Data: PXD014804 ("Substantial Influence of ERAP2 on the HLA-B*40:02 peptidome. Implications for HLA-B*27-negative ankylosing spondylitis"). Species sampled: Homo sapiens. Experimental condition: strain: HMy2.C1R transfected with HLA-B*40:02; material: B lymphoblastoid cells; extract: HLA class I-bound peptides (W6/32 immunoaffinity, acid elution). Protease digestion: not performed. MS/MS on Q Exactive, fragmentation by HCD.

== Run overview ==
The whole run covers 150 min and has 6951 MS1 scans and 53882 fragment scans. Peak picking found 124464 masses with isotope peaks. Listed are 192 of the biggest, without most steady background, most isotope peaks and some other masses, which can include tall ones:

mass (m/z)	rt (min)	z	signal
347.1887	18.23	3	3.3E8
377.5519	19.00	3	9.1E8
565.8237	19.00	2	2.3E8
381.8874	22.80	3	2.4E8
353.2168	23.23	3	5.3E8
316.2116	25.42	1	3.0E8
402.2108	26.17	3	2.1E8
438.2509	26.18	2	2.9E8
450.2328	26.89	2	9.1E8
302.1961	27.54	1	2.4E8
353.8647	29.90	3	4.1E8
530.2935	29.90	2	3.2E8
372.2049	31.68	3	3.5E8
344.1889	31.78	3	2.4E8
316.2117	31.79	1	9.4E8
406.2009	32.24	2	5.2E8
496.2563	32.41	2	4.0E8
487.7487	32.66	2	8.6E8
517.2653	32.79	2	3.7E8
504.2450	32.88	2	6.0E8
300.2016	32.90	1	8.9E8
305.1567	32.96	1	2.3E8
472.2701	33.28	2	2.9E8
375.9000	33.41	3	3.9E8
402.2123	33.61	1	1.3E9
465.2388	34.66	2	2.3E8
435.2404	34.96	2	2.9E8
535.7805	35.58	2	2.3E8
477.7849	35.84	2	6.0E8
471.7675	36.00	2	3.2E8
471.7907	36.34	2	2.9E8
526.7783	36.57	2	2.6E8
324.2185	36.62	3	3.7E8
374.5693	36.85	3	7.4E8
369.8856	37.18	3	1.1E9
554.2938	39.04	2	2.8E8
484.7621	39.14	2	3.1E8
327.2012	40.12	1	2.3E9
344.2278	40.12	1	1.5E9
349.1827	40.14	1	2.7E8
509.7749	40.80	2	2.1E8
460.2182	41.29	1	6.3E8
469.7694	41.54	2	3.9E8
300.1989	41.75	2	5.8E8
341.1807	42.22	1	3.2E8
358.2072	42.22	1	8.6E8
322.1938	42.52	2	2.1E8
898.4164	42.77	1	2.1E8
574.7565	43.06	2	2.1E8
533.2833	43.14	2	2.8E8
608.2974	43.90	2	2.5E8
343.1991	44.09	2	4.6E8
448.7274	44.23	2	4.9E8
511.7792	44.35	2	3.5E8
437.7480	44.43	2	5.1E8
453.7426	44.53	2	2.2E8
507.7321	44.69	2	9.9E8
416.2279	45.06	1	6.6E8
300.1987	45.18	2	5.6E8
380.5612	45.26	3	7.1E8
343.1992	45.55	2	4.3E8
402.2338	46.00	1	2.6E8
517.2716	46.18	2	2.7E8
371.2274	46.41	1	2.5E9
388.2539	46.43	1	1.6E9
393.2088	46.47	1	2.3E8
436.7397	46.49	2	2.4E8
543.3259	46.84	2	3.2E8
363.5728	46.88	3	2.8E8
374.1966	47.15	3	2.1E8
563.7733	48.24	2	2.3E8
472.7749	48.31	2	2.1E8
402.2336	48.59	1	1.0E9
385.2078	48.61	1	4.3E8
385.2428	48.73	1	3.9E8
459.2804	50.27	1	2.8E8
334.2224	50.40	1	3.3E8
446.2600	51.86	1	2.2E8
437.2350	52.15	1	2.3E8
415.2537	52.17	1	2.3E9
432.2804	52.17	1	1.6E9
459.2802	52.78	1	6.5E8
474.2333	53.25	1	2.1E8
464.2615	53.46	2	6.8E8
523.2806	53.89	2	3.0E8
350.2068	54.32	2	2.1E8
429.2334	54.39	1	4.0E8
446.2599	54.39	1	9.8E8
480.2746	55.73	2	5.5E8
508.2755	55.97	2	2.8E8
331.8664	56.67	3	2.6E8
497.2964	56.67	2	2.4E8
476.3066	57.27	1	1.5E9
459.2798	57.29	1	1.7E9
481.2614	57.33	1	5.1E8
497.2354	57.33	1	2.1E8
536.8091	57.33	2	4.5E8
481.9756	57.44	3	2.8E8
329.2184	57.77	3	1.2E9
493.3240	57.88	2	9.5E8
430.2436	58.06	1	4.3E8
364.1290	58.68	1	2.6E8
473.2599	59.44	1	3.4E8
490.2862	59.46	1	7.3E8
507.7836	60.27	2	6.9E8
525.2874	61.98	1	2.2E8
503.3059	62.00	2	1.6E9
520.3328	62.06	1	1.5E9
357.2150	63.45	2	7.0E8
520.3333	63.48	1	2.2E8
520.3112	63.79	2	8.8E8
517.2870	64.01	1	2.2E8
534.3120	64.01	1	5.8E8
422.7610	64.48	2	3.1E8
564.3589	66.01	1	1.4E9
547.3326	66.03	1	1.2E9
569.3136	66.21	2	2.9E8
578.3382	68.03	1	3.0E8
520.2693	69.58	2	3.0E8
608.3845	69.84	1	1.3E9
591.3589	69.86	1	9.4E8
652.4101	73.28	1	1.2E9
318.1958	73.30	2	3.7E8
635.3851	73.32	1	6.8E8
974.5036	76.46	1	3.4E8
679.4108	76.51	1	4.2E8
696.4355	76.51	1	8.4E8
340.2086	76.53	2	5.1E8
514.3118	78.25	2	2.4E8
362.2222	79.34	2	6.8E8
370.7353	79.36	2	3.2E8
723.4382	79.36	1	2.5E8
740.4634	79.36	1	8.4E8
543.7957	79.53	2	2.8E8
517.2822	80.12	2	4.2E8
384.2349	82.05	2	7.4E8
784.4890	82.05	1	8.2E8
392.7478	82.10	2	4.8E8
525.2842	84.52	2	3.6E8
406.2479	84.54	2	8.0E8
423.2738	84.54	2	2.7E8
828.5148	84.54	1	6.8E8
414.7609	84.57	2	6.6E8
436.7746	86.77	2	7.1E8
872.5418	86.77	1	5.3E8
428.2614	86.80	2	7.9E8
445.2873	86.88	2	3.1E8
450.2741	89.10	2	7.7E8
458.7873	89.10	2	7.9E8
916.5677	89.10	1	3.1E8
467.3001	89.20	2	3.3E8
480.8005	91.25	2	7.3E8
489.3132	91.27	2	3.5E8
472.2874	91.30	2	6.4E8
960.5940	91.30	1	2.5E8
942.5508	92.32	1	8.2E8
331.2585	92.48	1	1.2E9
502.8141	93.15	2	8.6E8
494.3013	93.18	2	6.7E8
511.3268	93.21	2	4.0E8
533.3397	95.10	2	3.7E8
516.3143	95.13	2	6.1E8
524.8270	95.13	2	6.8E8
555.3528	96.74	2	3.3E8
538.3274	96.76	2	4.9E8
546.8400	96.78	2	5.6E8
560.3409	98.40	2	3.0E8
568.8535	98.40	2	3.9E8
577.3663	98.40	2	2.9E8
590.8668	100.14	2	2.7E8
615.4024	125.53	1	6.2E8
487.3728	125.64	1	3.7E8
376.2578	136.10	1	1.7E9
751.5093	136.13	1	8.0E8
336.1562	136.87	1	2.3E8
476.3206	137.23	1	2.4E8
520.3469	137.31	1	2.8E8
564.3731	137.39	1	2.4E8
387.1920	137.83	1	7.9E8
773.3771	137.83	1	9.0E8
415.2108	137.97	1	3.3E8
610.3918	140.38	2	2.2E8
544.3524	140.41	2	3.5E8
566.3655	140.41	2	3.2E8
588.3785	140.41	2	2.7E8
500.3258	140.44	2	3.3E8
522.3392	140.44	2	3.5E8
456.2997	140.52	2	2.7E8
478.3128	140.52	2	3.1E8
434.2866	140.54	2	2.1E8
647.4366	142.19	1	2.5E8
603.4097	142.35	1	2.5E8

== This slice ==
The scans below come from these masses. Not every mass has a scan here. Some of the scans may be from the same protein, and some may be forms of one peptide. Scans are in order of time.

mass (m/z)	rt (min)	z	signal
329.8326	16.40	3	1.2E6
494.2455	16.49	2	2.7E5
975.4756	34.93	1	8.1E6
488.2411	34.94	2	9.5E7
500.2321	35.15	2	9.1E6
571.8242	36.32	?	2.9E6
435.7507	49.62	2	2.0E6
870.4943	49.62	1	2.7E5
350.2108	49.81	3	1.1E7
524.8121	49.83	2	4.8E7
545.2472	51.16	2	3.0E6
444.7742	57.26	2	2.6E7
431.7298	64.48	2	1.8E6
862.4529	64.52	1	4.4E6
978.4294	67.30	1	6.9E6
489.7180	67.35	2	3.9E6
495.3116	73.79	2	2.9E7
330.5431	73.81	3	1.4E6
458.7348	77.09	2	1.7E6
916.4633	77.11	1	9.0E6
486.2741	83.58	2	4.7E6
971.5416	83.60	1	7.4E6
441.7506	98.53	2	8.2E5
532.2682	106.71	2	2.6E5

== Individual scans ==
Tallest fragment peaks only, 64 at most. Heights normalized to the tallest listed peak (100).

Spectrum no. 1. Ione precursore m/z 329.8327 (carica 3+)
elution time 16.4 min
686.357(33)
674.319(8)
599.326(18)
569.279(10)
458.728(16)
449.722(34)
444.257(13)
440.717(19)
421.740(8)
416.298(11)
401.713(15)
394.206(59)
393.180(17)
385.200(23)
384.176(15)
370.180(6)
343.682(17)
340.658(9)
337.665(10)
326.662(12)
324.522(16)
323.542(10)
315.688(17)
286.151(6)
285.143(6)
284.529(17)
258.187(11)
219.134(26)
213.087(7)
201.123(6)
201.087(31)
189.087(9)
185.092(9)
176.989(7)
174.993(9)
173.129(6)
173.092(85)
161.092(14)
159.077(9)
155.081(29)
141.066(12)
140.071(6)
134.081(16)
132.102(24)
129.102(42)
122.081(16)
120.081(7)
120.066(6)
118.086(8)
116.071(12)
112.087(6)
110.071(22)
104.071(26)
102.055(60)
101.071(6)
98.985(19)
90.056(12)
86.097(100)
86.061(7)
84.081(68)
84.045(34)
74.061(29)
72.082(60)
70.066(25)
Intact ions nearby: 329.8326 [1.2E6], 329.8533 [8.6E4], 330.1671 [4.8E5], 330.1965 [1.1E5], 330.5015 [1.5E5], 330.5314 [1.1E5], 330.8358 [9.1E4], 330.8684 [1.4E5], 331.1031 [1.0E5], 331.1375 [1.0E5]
Possible identities: {"AETSSRHSL": "confident, 99%"}
Protein: Cytosolic endo-beta-N-acetylglucosaminidase (ENGASE, Q8NFI3)
Fragment annotation:
132.102: y1
219.134: y2
599.326: y5
686.357: y6
343.682: y6++
394.206: y7++
458.728: y8++
201.087: b2
201.123: y2-H2O
385.200: y7-H2O++
449.722: y8-H2O++
173.092: a2
74.061: immonium T
84.045: immonium E-H2O
86.097: immonium L/I
102.055: immonium E
110.071: immonium H
112.087: immonium R-NH3

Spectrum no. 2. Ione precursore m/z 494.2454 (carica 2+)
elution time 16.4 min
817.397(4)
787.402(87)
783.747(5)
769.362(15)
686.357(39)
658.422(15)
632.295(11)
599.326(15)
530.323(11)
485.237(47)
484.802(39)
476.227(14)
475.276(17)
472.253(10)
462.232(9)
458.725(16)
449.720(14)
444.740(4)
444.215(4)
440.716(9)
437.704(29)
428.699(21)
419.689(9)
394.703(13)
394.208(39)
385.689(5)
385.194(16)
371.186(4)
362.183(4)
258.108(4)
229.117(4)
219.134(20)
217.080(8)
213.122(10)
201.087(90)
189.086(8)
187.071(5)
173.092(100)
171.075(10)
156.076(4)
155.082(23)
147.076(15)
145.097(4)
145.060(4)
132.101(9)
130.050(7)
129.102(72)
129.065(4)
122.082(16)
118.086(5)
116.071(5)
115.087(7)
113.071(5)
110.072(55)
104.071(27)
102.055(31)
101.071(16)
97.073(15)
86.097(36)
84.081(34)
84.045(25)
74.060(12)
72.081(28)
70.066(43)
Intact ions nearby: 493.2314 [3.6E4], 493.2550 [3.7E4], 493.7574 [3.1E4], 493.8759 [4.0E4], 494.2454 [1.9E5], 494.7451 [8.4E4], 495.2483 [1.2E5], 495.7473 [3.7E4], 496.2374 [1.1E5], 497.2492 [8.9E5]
Same neutral mass as scan 1, at another charge and at about the same time. Recurring here: that scan's b2, y1, y2, y5, y6, y7++ and y8++.
Possible identities: {"AETSSRHSL": "confident, 99%"}
Protein: Cytosolic endo-beta-N-acetylglucosaminidase (ENGASE, Q8NFI3)
Fragment annotation:
132.101: y1
219.134: y2
599.326: y5
686.357: y6
787.402: y7
394.208: y7++
458.725: y8++
201.087: b2
632.295: b6
769.362: b7
428.699: b8++
385.194: y7-H2O++
385.689: y7-NH3++
449.720: y8-H2O++
419.689: b8-H2O++
173.092: a2
485.237: prec-H2O++
171.075: internal TS-H2O
189.086: internal TS
74.060: immonium T
84.045: immonium E-H2O
86.097: immonium L/I
102.055: immonium E
110.072: immonium H

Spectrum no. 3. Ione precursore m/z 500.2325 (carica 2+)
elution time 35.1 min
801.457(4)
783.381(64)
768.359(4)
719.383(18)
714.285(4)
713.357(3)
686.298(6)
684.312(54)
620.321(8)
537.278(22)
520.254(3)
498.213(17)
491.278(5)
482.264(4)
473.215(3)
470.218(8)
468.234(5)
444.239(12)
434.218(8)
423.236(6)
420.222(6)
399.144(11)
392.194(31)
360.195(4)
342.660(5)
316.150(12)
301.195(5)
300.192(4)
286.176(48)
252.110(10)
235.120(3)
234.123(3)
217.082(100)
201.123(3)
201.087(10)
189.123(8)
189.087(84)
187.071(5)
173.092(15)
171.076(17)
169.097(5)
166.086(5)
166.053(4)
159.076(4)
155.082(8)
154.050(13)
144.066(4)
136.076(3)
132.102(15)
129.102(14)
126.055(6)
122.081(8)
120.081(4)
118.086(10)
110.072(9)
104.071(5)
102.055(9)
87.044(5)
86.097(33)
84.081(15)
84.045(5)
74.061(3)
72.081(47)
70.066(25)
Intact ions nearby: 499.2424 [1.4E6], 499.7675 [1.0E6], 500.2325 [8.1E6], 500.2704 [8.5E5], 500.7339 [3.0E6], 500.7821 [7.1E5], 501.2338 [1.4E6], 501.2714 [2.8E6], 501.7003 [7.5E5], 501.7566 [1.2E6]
Possible identities: {"SEVM(ox)NHPGL": "confident, 99%"}
Protein: E3 ubiquitin-protein ligase UBR4 (UBR4, Q5T4S7)
Fragment annotation:
132.102: y1
189.123: y2
286.176: y3
423.236: y4
537.278: y5
684.312: y6
342.660: y6++
783.381: y7
392.194: y7++
217.082: b2
316.150: b3
714.285: b6
520.254: y5-NH3
719.383: y7-CH4SO
360.195: y7-CH4SO++
189.087: a2
468.234: prec-CH4SO++
155.082: internal PG
235.120: internal HP
252.110: internal NH
399.144: internal M(ox)NH
498.213: internal VM(ox)NH
70.066: immonium P
72.081: immonium V
84.045: immonium E-H2O
86.097: immonium L/I
102.055: immonium E
110.072: immonium H

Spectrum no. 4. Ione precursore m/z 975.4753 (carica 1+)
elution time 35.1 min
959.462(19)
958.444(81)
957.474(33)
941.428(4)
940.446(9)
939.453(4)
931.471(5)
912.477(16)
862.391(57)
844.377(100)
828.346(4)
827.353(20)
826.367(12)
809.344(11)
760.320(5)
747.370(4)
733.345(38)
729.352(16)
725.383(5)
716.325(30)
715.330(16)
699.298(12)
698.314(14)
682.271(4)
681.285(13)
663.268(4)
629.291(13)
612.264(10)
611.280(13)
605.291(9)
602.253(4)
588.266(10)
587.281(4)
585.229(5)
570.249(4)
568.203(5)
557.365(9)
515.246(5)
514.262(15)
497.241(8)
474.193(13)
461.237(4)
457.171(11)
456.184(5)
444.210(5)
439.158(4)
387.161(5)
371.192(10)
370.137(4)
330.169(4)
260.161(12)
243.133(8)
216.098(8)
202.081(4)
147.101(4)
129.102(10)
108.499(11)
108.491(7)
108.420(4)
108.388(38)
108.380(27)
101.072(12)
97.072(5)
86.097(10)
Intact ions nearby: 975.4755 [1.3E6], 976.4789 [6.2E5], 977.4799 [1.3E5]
Possible identities: {"LEQGSNSQL": "confident, 99%"}
Protein: Cyclic AMP-dependent transcription factor ATF-6 alpha (ATF6, P18850)
Fragment annotation:
260.161: y2
461.237: y4
605.291: y6
733.345: y7
862.391: y8
243.133: b2
371.192: b3
515.246: b5
629.291: b6
716.325: b7
844.377: b8
444.210: y4-NH3
587.281: y6-H2O
588.266: y6-NH3
715.330: y7-H2O
497.241: b5-H2O
611.280: b6-H2O
612.264: b6-NH3
698.314: b7-H2O
699.298: b7-NH3
826.367: b8-H2O
827.353: b8-NH3
957.474: prec-H2O
958.444: prec-NH3
202.081: internal SN
216.098: internal SQ
387.161: internal QGSN
86.097: immonium L/I
101.072: immonium Q

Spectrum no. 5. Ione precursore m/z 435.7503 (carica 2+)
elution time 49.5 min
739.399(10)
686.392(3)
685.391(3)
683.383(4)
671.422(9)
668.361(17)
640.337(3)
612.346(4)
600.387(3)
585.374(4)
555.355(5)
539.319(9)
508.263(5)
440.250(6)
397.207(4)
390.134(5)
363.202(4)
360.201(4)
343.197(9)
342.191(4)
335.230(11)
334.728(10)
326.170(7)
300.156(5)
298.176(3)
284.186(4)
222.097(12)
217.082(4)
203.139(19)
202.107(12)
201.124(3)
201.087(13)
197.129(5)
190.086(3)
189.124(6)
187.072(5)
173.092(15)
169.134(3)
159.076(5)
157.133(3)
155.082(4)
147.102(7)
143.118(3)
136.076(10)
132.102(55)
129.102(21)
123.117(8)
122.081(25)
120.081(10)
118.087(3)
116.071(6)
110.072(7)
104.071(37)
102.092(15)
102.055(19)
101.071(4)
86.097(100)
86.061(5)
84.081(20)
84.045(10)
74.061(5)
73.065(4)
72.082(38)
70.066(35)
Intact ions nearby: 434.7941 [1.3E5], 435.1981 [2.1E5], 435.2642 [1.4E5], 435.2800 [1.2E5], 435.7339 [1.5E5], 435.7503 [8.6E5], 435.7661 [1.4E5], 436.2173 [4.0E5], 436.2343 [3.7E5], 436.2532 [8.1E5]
Possible identities: {"KDVPVEAL": "probable, 90%", "KPVDVEAL": "unlikely, 5%"}
Protein: E3 ubiquitin-protein ligase UBR4 (UBR4, Q5T4S7)
Fragment annotation for the leading candidate:
132.102: y1
203.139: y2
343.197: b3
440.250: b4
539.319: b5
668.361: b6
739.399: b7
326.170: b3-NH3
169.134: internal VP-CO
173.092: internal EA-CO
197.129: internal VP
201.087: internal EA
300.156: internal VEA
397.207: internal PVEA
70.066: immonium P
72.082: immonium V
84.045: immonium E-H2O
84.081: immonium K-NH3
86.097: immonium L/I
102.055: immonium E

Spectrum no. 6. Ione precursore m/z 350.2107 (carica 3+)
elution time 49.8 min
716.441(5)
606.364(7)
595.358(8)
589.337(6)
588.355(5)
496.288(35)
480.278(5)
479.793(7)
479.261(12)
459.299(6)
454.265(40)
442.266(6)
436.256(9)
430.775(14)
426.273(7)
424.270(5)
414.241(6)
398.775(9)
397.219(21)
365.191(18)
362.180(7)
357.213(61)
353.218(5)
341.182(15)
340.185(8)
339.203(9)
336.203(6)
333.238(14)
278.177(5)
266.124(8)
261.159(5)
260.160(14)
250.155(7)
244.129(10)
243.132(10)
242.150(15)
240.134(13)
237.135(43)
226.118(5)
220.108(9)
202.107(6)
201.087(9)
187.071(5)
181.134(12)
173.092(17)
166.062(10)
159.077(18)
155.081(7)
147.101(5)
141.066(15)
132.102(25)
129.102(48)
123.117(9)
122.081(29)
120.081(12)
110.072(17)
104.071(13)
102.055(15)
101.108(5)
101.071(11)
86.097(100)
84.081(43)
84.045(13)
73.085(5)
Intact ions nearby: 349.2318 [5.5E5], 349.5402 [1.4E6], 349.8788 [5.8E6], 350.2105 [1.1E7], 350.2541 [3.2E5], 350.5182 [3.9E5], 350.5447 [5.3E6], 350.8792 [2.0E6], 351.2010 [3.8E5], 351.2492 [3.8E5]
Possible identities: {"KDIPVVHQL": "confident, 99%"}
Protein: Glycylpeptide N-tetradecanoyltransferase 1 (NMT1, P30419)
Fragment annotation:
132.102: y1
260.160: y2
397.219: y3
496.288: y4
595.358: y5
244.129: b2
357.213: b3
454.265: b4
242.150: y2-H2O
243.132: y2-NH3
479.261: y4-NH3
240.134: y4-NH3++
226.118: b2-H2O
339.203: b3-H2O
340.185: b3-NH3
436.256: b4-H2O
101.108: a1
426.273: a4
237.135: internal VH
266.124: internal HQ
336.203: internal VVH
365.191: internal VHQ
84.045: immonium Q-NH3
84.081: immonium K-NH3
86.097: immonium L/I
101.071: immonium Q
110.072: immonium H

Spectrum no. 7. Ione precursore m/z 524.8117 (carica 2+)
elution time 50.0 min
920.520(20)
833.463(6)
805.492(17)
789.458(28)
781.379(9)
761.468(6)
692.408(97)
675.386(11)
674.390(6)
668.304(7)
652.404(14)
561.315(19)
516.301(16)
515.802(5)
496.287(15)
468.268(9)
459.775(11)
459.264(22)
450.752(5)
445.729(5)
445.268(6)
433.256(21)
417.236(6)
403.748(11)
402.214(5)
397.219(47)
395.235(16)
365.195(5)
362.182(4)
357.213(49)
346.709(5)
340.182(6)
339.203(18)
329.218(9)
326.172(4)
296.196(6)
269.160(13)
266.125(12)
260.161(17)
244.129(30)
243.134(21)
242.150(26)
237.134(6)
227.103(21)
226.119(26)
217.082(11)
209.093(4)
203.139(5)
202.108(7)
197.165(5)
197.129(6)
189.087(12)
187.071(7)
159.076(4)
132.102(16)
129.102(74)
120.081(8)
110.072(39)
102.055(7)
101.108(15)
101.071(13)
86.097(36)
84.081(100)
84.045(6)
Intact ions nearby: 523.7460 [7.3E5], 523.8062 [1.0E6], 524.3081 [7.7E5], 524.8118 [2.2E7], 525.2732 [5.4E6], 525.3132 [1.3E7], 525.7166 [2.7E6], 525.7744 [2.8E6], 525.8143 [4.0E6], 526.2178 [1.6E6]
The same neutral mass as scan 6, at another charge and at about the same time. Recurring here: that scan's b2, b3, y1, y2, y3 and y4.
Possible identities: {"KDIPVVHQL": "confident, 99%"}
Protein: Glycylpeptide N-tetradecanoyltransferase 1 (NMT1, P30419)
Fragment annotation:
132.102: y1
260.161: y2
397.219: y3
496.287: y4
692.408: y6
346.709: y6++
805.492: y7
920.520: y8
244.129: b2
357.213: b3
652.404: b6
789.458: b7
395.235: b7++
459.264: b8++
242.150: y2-H2O
243.134: y2-NH3
675.386: y6-NH3
226.119: b2-H2O
227.103: b2-NH3
339.203: b3-H2O
450.752: b8-NH3++
101.108: a1
329.218: a3
761.468: a7
515.802: prec-H2O++
516.301: prec-NH3++
197.129: internal PV
237.134: internal VH
266.125: internal HQ
296.196: internal PVV
326.172: internal DIP
365.195: internal VHQ
433.256: internal PVVH
561.315: internal PVVHQ
84.045: immonium Q-NH3
84.081: immonium K-NH3
86.097: immonium L/I
101.071: immonium Q
110.072: immonium H

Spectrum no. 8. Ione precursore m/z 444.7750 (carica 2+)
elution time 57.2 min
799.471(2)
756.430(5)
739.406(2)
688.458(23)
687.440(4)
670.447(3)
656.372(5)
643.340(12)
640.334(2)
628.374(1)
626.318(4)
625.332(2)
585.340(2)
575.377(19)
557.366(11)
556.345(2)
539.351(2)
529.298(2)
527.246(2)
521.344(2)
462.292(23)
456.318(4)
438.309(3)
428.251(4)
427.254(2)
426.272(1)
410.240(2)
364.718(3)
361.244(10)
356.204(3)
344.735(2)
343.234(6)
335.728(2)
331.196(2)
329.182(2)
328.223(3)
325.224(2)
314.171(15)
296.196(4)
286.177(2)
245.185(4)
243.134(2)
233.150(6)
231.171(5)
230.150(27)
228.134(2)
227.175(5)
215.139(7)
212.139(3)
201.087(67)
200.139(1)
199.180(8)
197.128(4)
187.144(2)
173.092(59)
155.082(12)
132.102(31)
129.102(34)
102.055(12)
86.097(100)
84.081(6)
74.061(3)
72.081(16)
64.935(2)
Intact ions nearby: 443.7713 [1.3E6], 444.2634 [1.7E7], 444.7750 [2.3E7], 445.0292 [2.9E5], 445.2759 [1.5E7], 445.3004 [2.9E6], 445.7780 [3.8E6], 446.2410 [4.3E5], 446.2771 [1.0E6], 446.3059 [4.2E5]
Possible identities: {"AELLTKTL": "confident, 99%"}
Protein: G/T mismatch-specific thymine DNA glycosylase (TDG, Q13569)
Fragment annotation:
132.102: y1
233.150: y2
361.244: y3
462.292: y4
575.377: y5
688.458: y6
344.735: y6++
201.087: b2
314.171: b3
427.254: b4
215.139: y2-H2O
343.234: y3-H2O
557.366: y5-H2O
670.447: y6-H2O
335.728: y6-H2O++
173.092: a2
286.177: a3
199.180: internal LL-CO
212.139: internal TK-H2O
227.175: internal LL
230.150: internal TK
243.134: internal EL
328.223: internal LLT
331.196: internal TKT
456.318: internal LLTK
74.061: immonium T
84.081: immonium K-NH3
86.097: immonium L/I
102.055: immonium E

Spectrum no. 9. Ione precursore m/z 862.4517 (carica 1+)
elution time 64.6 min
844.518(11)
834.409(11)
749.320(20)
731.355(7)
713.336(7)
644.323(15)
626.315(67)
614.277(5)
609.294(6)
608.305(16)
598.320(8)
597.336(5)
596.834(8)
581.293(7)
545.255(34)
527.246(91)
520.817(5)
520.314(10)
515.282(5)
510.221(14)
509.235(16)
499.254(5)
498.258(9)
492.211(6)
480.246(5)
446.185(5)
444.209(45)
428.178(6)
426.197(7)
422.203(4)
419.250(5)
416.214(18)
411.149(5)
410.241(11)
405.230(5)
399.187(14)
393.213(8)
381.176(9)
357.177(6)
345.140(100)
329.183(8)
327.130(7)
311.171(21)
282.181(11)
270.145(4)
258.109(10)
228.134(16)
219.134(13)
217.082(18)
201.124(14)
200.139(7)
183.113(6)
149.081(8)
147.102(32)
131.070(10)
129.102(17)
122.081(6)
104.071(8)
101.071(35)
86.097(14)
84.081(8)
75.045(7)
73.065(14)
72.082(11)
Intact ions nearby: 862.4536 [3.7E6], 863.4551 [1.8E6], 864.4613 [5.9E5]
Possible identities: {"SEQVTVSL": "confident, 99%"}
Protein: ATP-dependent DNA helicase Q1 (RECQL, P46063)
Fragment annotation:
219.134: y2
419.250: y4
217.082: b2
345.140: b3
444.209: b4
545.255: b5
644.323: b6
731.355: b7
201.124: y2-H2O
426.197: b4-H2O
527.246: b5-H2O
626.315: b6-H2O
416.214: a4
200.139: internal QV-CO
228.134: internal QV
258.109: internal EQ
311.171: internal QVT-H2O
329.183: internal QVT
357.177: internal EQV
72.082: immonium V
86.097: immonium L/I
101.071: immonium Q

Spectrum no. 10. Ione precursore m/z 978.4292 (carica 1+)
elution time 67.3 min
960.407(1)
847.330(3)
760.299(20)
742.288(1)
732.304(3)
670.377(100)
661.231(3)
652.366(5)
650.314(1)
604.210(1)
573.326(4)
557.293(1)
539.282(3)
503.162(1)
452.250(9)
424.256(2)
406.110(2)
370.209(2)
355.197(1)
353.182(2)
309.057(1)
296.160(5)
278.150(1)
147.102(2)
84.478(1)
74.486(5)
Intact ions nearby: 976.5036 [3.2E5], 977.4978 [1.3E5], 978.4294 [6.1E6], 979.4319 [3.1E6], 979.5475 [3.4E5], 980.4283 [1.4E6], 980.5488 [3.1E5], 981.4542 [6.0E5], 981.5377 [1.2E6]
Possible identities: {"SEEEEGVSI": "probable, 90%"}
Protein: Titin (TTN, Q8WZ42)
Fragment annotation:
604.210: b5
661.231: b6
760.299: b7
847.330: b8
742.288: b7-H2O
732.304: a7
960.407: prec-H2O

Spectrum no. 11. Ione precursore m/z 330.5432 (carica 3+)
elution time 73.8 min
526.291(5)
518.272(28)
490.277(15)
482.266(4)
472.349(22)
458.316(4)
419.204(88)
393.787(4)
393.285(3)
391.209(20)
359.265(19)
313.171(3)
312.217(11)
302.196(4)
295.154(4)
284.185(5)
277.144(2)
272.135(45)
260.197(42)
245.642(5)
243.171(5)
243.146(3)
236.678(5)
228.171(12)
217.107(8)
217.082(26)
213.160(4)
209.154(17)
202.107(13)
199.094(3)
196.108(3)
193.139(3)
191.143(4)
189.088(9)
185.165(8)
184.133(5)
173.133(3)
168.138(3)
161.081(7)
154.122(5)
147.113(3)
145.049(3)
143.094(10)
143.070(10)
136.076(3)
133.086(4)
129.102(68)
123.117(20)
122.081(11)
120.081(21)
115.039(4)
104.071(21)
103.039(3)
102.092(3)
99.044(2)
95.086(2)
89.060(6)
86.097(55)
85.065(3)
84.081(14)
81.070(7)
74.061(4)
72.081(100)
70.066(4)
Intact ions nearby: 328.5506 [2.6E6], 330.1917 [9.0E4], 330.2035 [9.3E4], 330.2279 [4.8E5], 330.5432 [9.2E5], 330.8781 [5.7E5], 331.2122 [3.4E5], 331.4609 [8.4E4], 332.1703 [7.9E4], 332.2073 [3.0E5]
Possible identities: {"RDFVLVKL": "probable, 90%"}
Protein: Histone acetyltransferase type B catalytic subunit (HAT1, O14929)
Fragment annotation:
260.197: y2
359.265: y3
472.349: y4
236.678: y4++
191.143: y5+++
272.135: b2
419.204: b3
518.272: b4
243.171: y2-NH3
391.209: a3
490.277: a4
185.165: internal VL-CO
213.160: internal VL
228.171: internal VK
72.081: immonium V
84.081: immonium K-NH3
86.097: immonium L/I
120.081: immonium F

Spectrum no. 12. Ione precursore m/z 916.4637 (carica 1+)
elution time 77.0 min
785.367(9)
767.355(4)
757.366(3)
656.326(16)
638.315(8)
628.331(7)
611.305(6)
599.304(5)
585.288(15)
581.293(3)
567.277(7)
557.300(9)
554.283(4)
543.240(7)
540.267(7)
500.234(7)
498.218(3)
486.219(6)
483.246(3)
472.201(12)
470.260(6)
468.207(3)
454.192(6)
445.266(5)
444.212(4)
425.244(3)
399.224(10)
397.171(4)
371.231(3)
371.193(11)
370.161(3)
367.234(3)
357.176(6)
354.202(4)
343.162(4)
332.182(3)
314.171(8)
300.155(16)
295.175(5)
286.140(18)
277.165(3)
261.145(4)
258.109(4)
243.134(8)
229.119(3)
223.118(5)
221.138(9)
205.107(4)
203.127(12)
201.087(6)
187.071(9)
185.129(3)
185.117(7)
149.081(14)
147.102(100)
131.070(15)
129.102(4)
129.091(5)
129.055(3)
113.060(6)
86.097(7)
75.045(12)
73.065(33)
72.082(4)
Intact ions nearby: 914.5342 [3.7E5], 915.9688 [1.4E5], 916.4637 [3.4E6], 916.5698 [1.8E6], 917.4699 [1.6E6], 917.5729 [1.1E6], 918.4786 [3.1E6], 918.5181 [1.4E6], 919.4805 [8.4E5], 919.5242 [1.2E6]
Possible identities: {"GEVGELAEL": "confident, 99%"}
Protein: dCTP pyrophosphatase 1 (DCTPP1, Q9H773)
Fragment annotation:
261.145: y2
332.182: y3
445.266: y4
187.071: b2
286.140: b3
343.162: b4
472.201: b5
585.288: b6
656.326: b7
785.367: b8
243.134: y2-H2O
314.171: y3-H2O
454.192: b5-H2O
567.277: b6-H2O
638.315: b7-H2O
767.355: b8-H2O
444.212: a5
628.331: a7
300.155: internal GEL
371.193: internal GELA
399.224: internal VGEL
72.082: immonium V
86.097: immonium L/I

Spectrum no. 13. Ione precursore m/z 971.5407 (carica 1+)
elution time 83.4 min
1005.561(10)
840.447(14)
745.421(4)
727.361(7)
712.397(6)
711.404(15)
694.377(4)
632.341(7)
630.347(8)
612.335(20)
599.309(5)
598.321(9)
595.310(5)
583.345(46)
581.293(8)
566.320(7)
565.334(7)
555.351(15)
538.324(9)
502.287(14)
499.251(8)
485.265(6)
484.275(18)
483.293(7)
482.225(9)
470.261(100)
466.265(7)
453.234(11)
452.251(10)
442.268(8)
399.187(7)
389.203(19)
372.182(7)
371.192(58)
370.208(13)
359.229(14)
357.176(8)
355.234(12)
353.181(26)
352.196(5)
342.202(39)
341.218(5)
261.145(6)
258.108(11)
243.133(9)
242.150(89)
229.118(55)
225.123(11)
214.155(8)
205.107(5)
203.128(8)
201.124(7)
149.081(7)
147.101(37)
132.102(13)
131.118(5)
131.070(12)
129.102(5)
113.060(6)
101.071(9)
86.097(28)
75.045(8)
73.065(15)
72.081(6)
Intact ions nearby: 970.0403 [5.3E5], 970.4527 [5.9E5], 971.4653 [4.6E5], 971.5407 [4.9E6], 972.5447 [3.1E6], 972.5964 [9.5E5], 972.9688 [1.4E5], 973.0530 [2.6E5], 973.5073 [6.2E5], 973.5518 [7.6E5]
Possible identities: {"VEIQIQEL": "confident, 99%"}
Protein: ATP-dependent DNA helicase Q1 (RECQL, P46063)
Fragment annotation:
132.102: y1
261.145: y2
389.203: y3
502.287: y4
630.347: y5
229.118: b2
342.202: b3
470.261: b4
583.345: b5
711.404: b6
840.447: b7
243.133: y2-H2O
371.192: y3-H2O
484.275: y4-H2O
485.265: y4-NH3
612.335: y5-H2O
452.251: b4-H2O
453.234: b4-NH3
565.334: b5-H2O
566.320: b5-NH3
694.377: b6-NH3
201.124: a2
442.268: a4
555.351: a5
214.155: internal IQ-CO
242.150: internal IQ
258.108: internal QE
355.234: internal IQI
370.208: internal QIQ
483.293: internal IQIQ
499.251: internal QIQE
72.081: immonium V
86.097: immonium L/I
101.071: immonium Q

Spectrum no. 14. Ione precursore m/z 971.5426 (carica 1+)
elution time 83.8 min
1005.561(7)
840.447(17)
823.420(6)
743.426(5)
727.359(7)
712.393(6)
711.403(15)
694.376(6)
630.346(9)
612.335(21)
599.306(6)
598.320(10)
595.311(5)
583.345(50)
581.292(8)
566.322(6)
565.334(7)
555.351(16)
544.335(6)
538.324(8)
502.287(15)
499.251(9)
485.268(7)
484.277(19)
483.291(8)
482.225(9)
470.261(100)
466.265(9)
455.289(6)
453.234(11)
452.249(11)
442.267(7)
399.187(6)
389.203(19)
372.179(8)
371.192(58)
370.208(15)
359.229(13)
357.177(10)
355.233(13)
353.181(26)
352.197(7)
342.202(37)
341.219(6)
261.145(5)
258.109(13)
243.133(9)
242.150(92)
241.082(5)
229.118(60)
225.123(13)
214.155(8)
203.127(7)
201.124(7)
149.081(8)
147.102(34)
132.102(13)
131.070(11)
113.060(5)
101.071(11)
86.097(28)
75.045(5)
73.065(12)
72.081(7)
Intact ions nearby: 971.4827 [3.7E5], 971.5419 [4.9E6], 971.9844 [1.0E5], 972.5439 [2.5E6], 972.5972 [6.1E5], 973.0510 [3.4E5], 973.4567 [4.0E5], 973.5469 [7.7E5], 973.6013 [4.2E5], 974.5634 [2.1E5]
The same precursor as scan 13 and at about the same time. Recurring here: that scan's b5, b6, b7, y1, y2, y3, y4 and y5.
Possible identities: {"VEIQIQEL": "confident, 99%"}
Protein: ATP-dependent DNA helicase Q1 (RECQL, P46063)
Fragment annotation:
132.102: y1
261.145: y2
389.203: y3
502.287: y4
630.346: y5
743.426: y6
229.118: b2
342.202: b3
470.261: b4
583.345: b5
711.403: b6
840.447: b7
243.133: y2-H2O
371.192: y3-H2O
484.277: y4-H2O
612.335: y5-H2O
452.249: b4-H2O
453.234: b4-NH3
565.334: b5-H2O
566.322: b5-NH3
694.376: b6-NH3
823.420: b7-NH3
201.124: a2
442.267: a4
555.351: a5
214.155: internal IQ-CO
242.150: internal IQ
258.109: internal QE
355.233: internal IQI
370.208: internal QIQ
483.291: internal IQIQ
499.251: internal QIQE
72.081: immonium V
86.097: immonium L/I
101.071: immonium Q

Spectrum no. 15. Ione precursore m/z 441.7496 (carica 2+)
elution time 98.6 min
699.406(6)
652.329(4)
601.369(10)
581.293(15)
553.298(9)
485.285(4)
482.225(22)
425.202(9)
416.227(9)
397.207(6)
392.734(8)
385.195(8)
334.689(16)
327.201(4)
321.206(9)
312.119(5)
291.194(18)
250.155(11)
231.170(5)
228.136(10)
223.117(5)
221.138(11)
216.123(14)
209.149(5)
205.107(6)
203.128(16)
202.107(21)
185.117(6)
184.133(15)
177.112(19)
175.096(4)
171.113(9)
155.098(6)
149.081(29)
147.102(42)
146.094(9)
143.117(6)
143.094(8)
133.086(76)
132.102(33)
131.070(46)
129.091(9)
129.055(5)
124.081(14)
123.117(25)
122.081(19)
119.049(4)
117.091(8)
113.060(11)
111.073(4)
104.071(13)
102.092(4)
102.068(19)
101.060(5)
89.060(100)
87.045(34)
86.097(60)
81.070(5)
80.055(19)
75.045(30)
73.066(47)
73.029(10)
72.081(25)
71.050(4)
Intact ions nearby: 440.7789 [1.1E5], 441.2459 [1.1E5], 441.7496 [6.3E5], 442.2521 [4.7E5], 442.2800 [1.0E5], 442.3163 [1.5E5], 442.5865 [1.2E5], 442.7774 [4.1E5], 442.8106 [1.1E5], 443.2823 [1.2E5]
Possible identities: {"(pyro)-QEALGVAVI": "confident, 99%"}
Protein: Thymidine kinase, cytosolic (TK1, P04183)
Fragment annotation:
132.102: y1
231.170: y2
312.119: b3
425.202: b4
482.225: b5
581.293: b6
652.329: b7
397.207: a4
553.298: a6
72.081: immonium V
86.097: immonium L/I

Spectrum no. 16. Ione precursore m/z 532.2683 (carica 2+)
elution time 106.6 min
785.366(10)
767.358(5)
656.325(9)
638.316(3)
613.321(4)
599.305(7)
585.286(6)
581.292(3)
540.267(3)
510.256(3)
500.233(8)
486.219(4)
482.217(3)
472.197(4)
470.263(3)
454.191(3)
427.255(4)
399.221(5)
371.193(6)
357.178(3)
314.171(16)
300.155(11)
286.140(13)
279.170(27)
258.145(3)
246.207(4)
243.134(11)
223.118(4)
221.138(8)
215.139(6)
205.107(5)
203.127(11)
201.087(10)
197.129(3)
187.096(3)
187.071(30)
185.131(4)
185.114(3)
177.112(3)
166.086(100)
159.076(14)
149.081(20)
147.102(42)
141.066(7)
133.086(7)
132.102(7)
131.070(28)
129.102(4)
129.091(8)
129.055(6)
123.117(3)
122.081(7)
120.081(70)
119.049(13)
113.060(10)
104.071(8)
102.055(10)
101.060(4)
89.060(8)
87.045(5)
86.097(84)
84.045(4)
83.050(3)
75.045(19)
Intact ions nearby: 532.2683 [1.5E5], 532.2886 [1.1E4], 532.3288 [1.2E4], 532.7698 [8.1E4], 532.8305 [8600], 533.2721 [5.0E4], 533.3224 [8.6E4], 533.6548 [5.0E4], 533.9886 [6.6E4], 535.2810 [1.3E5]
Relative to scan 12, the neutral mass is about 147.07 Da heavier. Recurring here: that scan's b2, b3, b6, b7 and b8.
Possible identities: {"GEVGELAELF": "confident, 99%"}
Protein: dCTP pyrophosphatase 1 (DCTPP1, Q9H773)
Fragment annotation:
166.086: y1
279.170: y2
187.071: b2
286.140: b3
585.286: b6
656.325: b7
785.366: b8
454.191: b5-H2O
638.316: b7-H2O
767.358: b8-H2O
159.076: a2
258.145: a3
201.087: internal AE
215.139: internal EL-CO
243.134: internal EL
300.155: internal GEL
314.171: internal ELA
371.193: internal GELA
399.221: internal VGEL
427.255: internal LAEL
84.045: immonium E-H2O
86.097: immonium L/I
102.055: immonium E
120.081: immonium F

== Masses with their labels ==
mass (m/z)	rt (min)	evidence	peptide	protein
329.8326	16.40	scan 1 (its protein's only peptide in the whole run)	AETSSRHSL	ENGASE (rests on one peptide)
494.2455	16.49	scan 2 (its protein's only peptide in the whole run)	AETSSRHSL	ENGASE (rests on one peptide)
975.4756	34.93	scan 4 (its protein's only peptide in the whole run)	LEQGSNSQL	ATF6 (rests on one peptide)
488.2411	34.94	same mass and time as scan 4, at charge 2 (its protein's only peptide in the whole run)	LEQGSNSQL	ATF6 (rests on one peptide)
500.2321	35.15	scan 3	SEVM(ox)NHPGL	UBR4
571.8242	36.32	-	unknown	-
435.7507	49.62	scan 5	KDVPVEAL	UBR4
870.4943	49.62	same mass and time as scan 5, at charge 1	KDVPVEAL	UBR4
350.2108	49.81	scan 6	KDIPVVHQL	NMT1
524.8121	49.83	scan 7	KDIPVVHQL	NMT1
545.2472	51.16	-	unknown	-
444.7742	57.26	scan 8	AELLTKTL	TDG
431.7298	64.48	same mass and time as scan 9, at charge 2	SEQVTVSL	RECQL
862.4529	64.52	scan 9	SEQVTVSL	RECQL
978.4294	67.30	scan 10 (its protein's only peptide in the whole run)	SEEEEGVSI	TTN (rests on one peptide)
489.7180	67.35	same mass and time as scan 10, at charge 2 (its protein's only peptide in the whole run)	SEEEEGVSI	TTN (rests on one peptide)
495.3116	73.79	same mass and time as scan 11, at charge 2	RDFVLVKL	HAT1
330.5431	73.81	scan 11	RDFVLVKL	HAT1
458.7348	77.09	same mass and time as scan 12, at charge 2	GEVGELAEL	DCTPP1
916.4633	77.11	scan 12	GEVGELAEL	DCTPP1
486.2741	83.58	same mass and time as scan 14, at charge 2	VEIQIQEL	RECQL
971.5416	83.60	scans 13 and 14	VEIQIQEL	RECQL
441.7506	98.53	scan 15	(pyro)-QEALGVAVI	TK1
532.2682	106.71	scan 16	GEVGELAELF	DCTPP1

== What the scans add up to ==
- Scans 3 and 5: 2 peptides of E3 ubiquitin-protein ligase UBR4 (UBR4, Q5T4S7). These scans cover residues 2168-2176 and 4035-4042 of its 5183 residues.
- Scans 9, 13 and 14: 2 peptides of ATP-dependent DNA helicase Q1 (RECQL, P46063). These scans cover residues 21-28 and 327-334 of its 649 residues.
- Scans 12 and 16: 2 peptides of dCTP pyrophosphatase 1 (DCTPP1, Q9H773). These scans cover residues 62-71 of its 170 residues.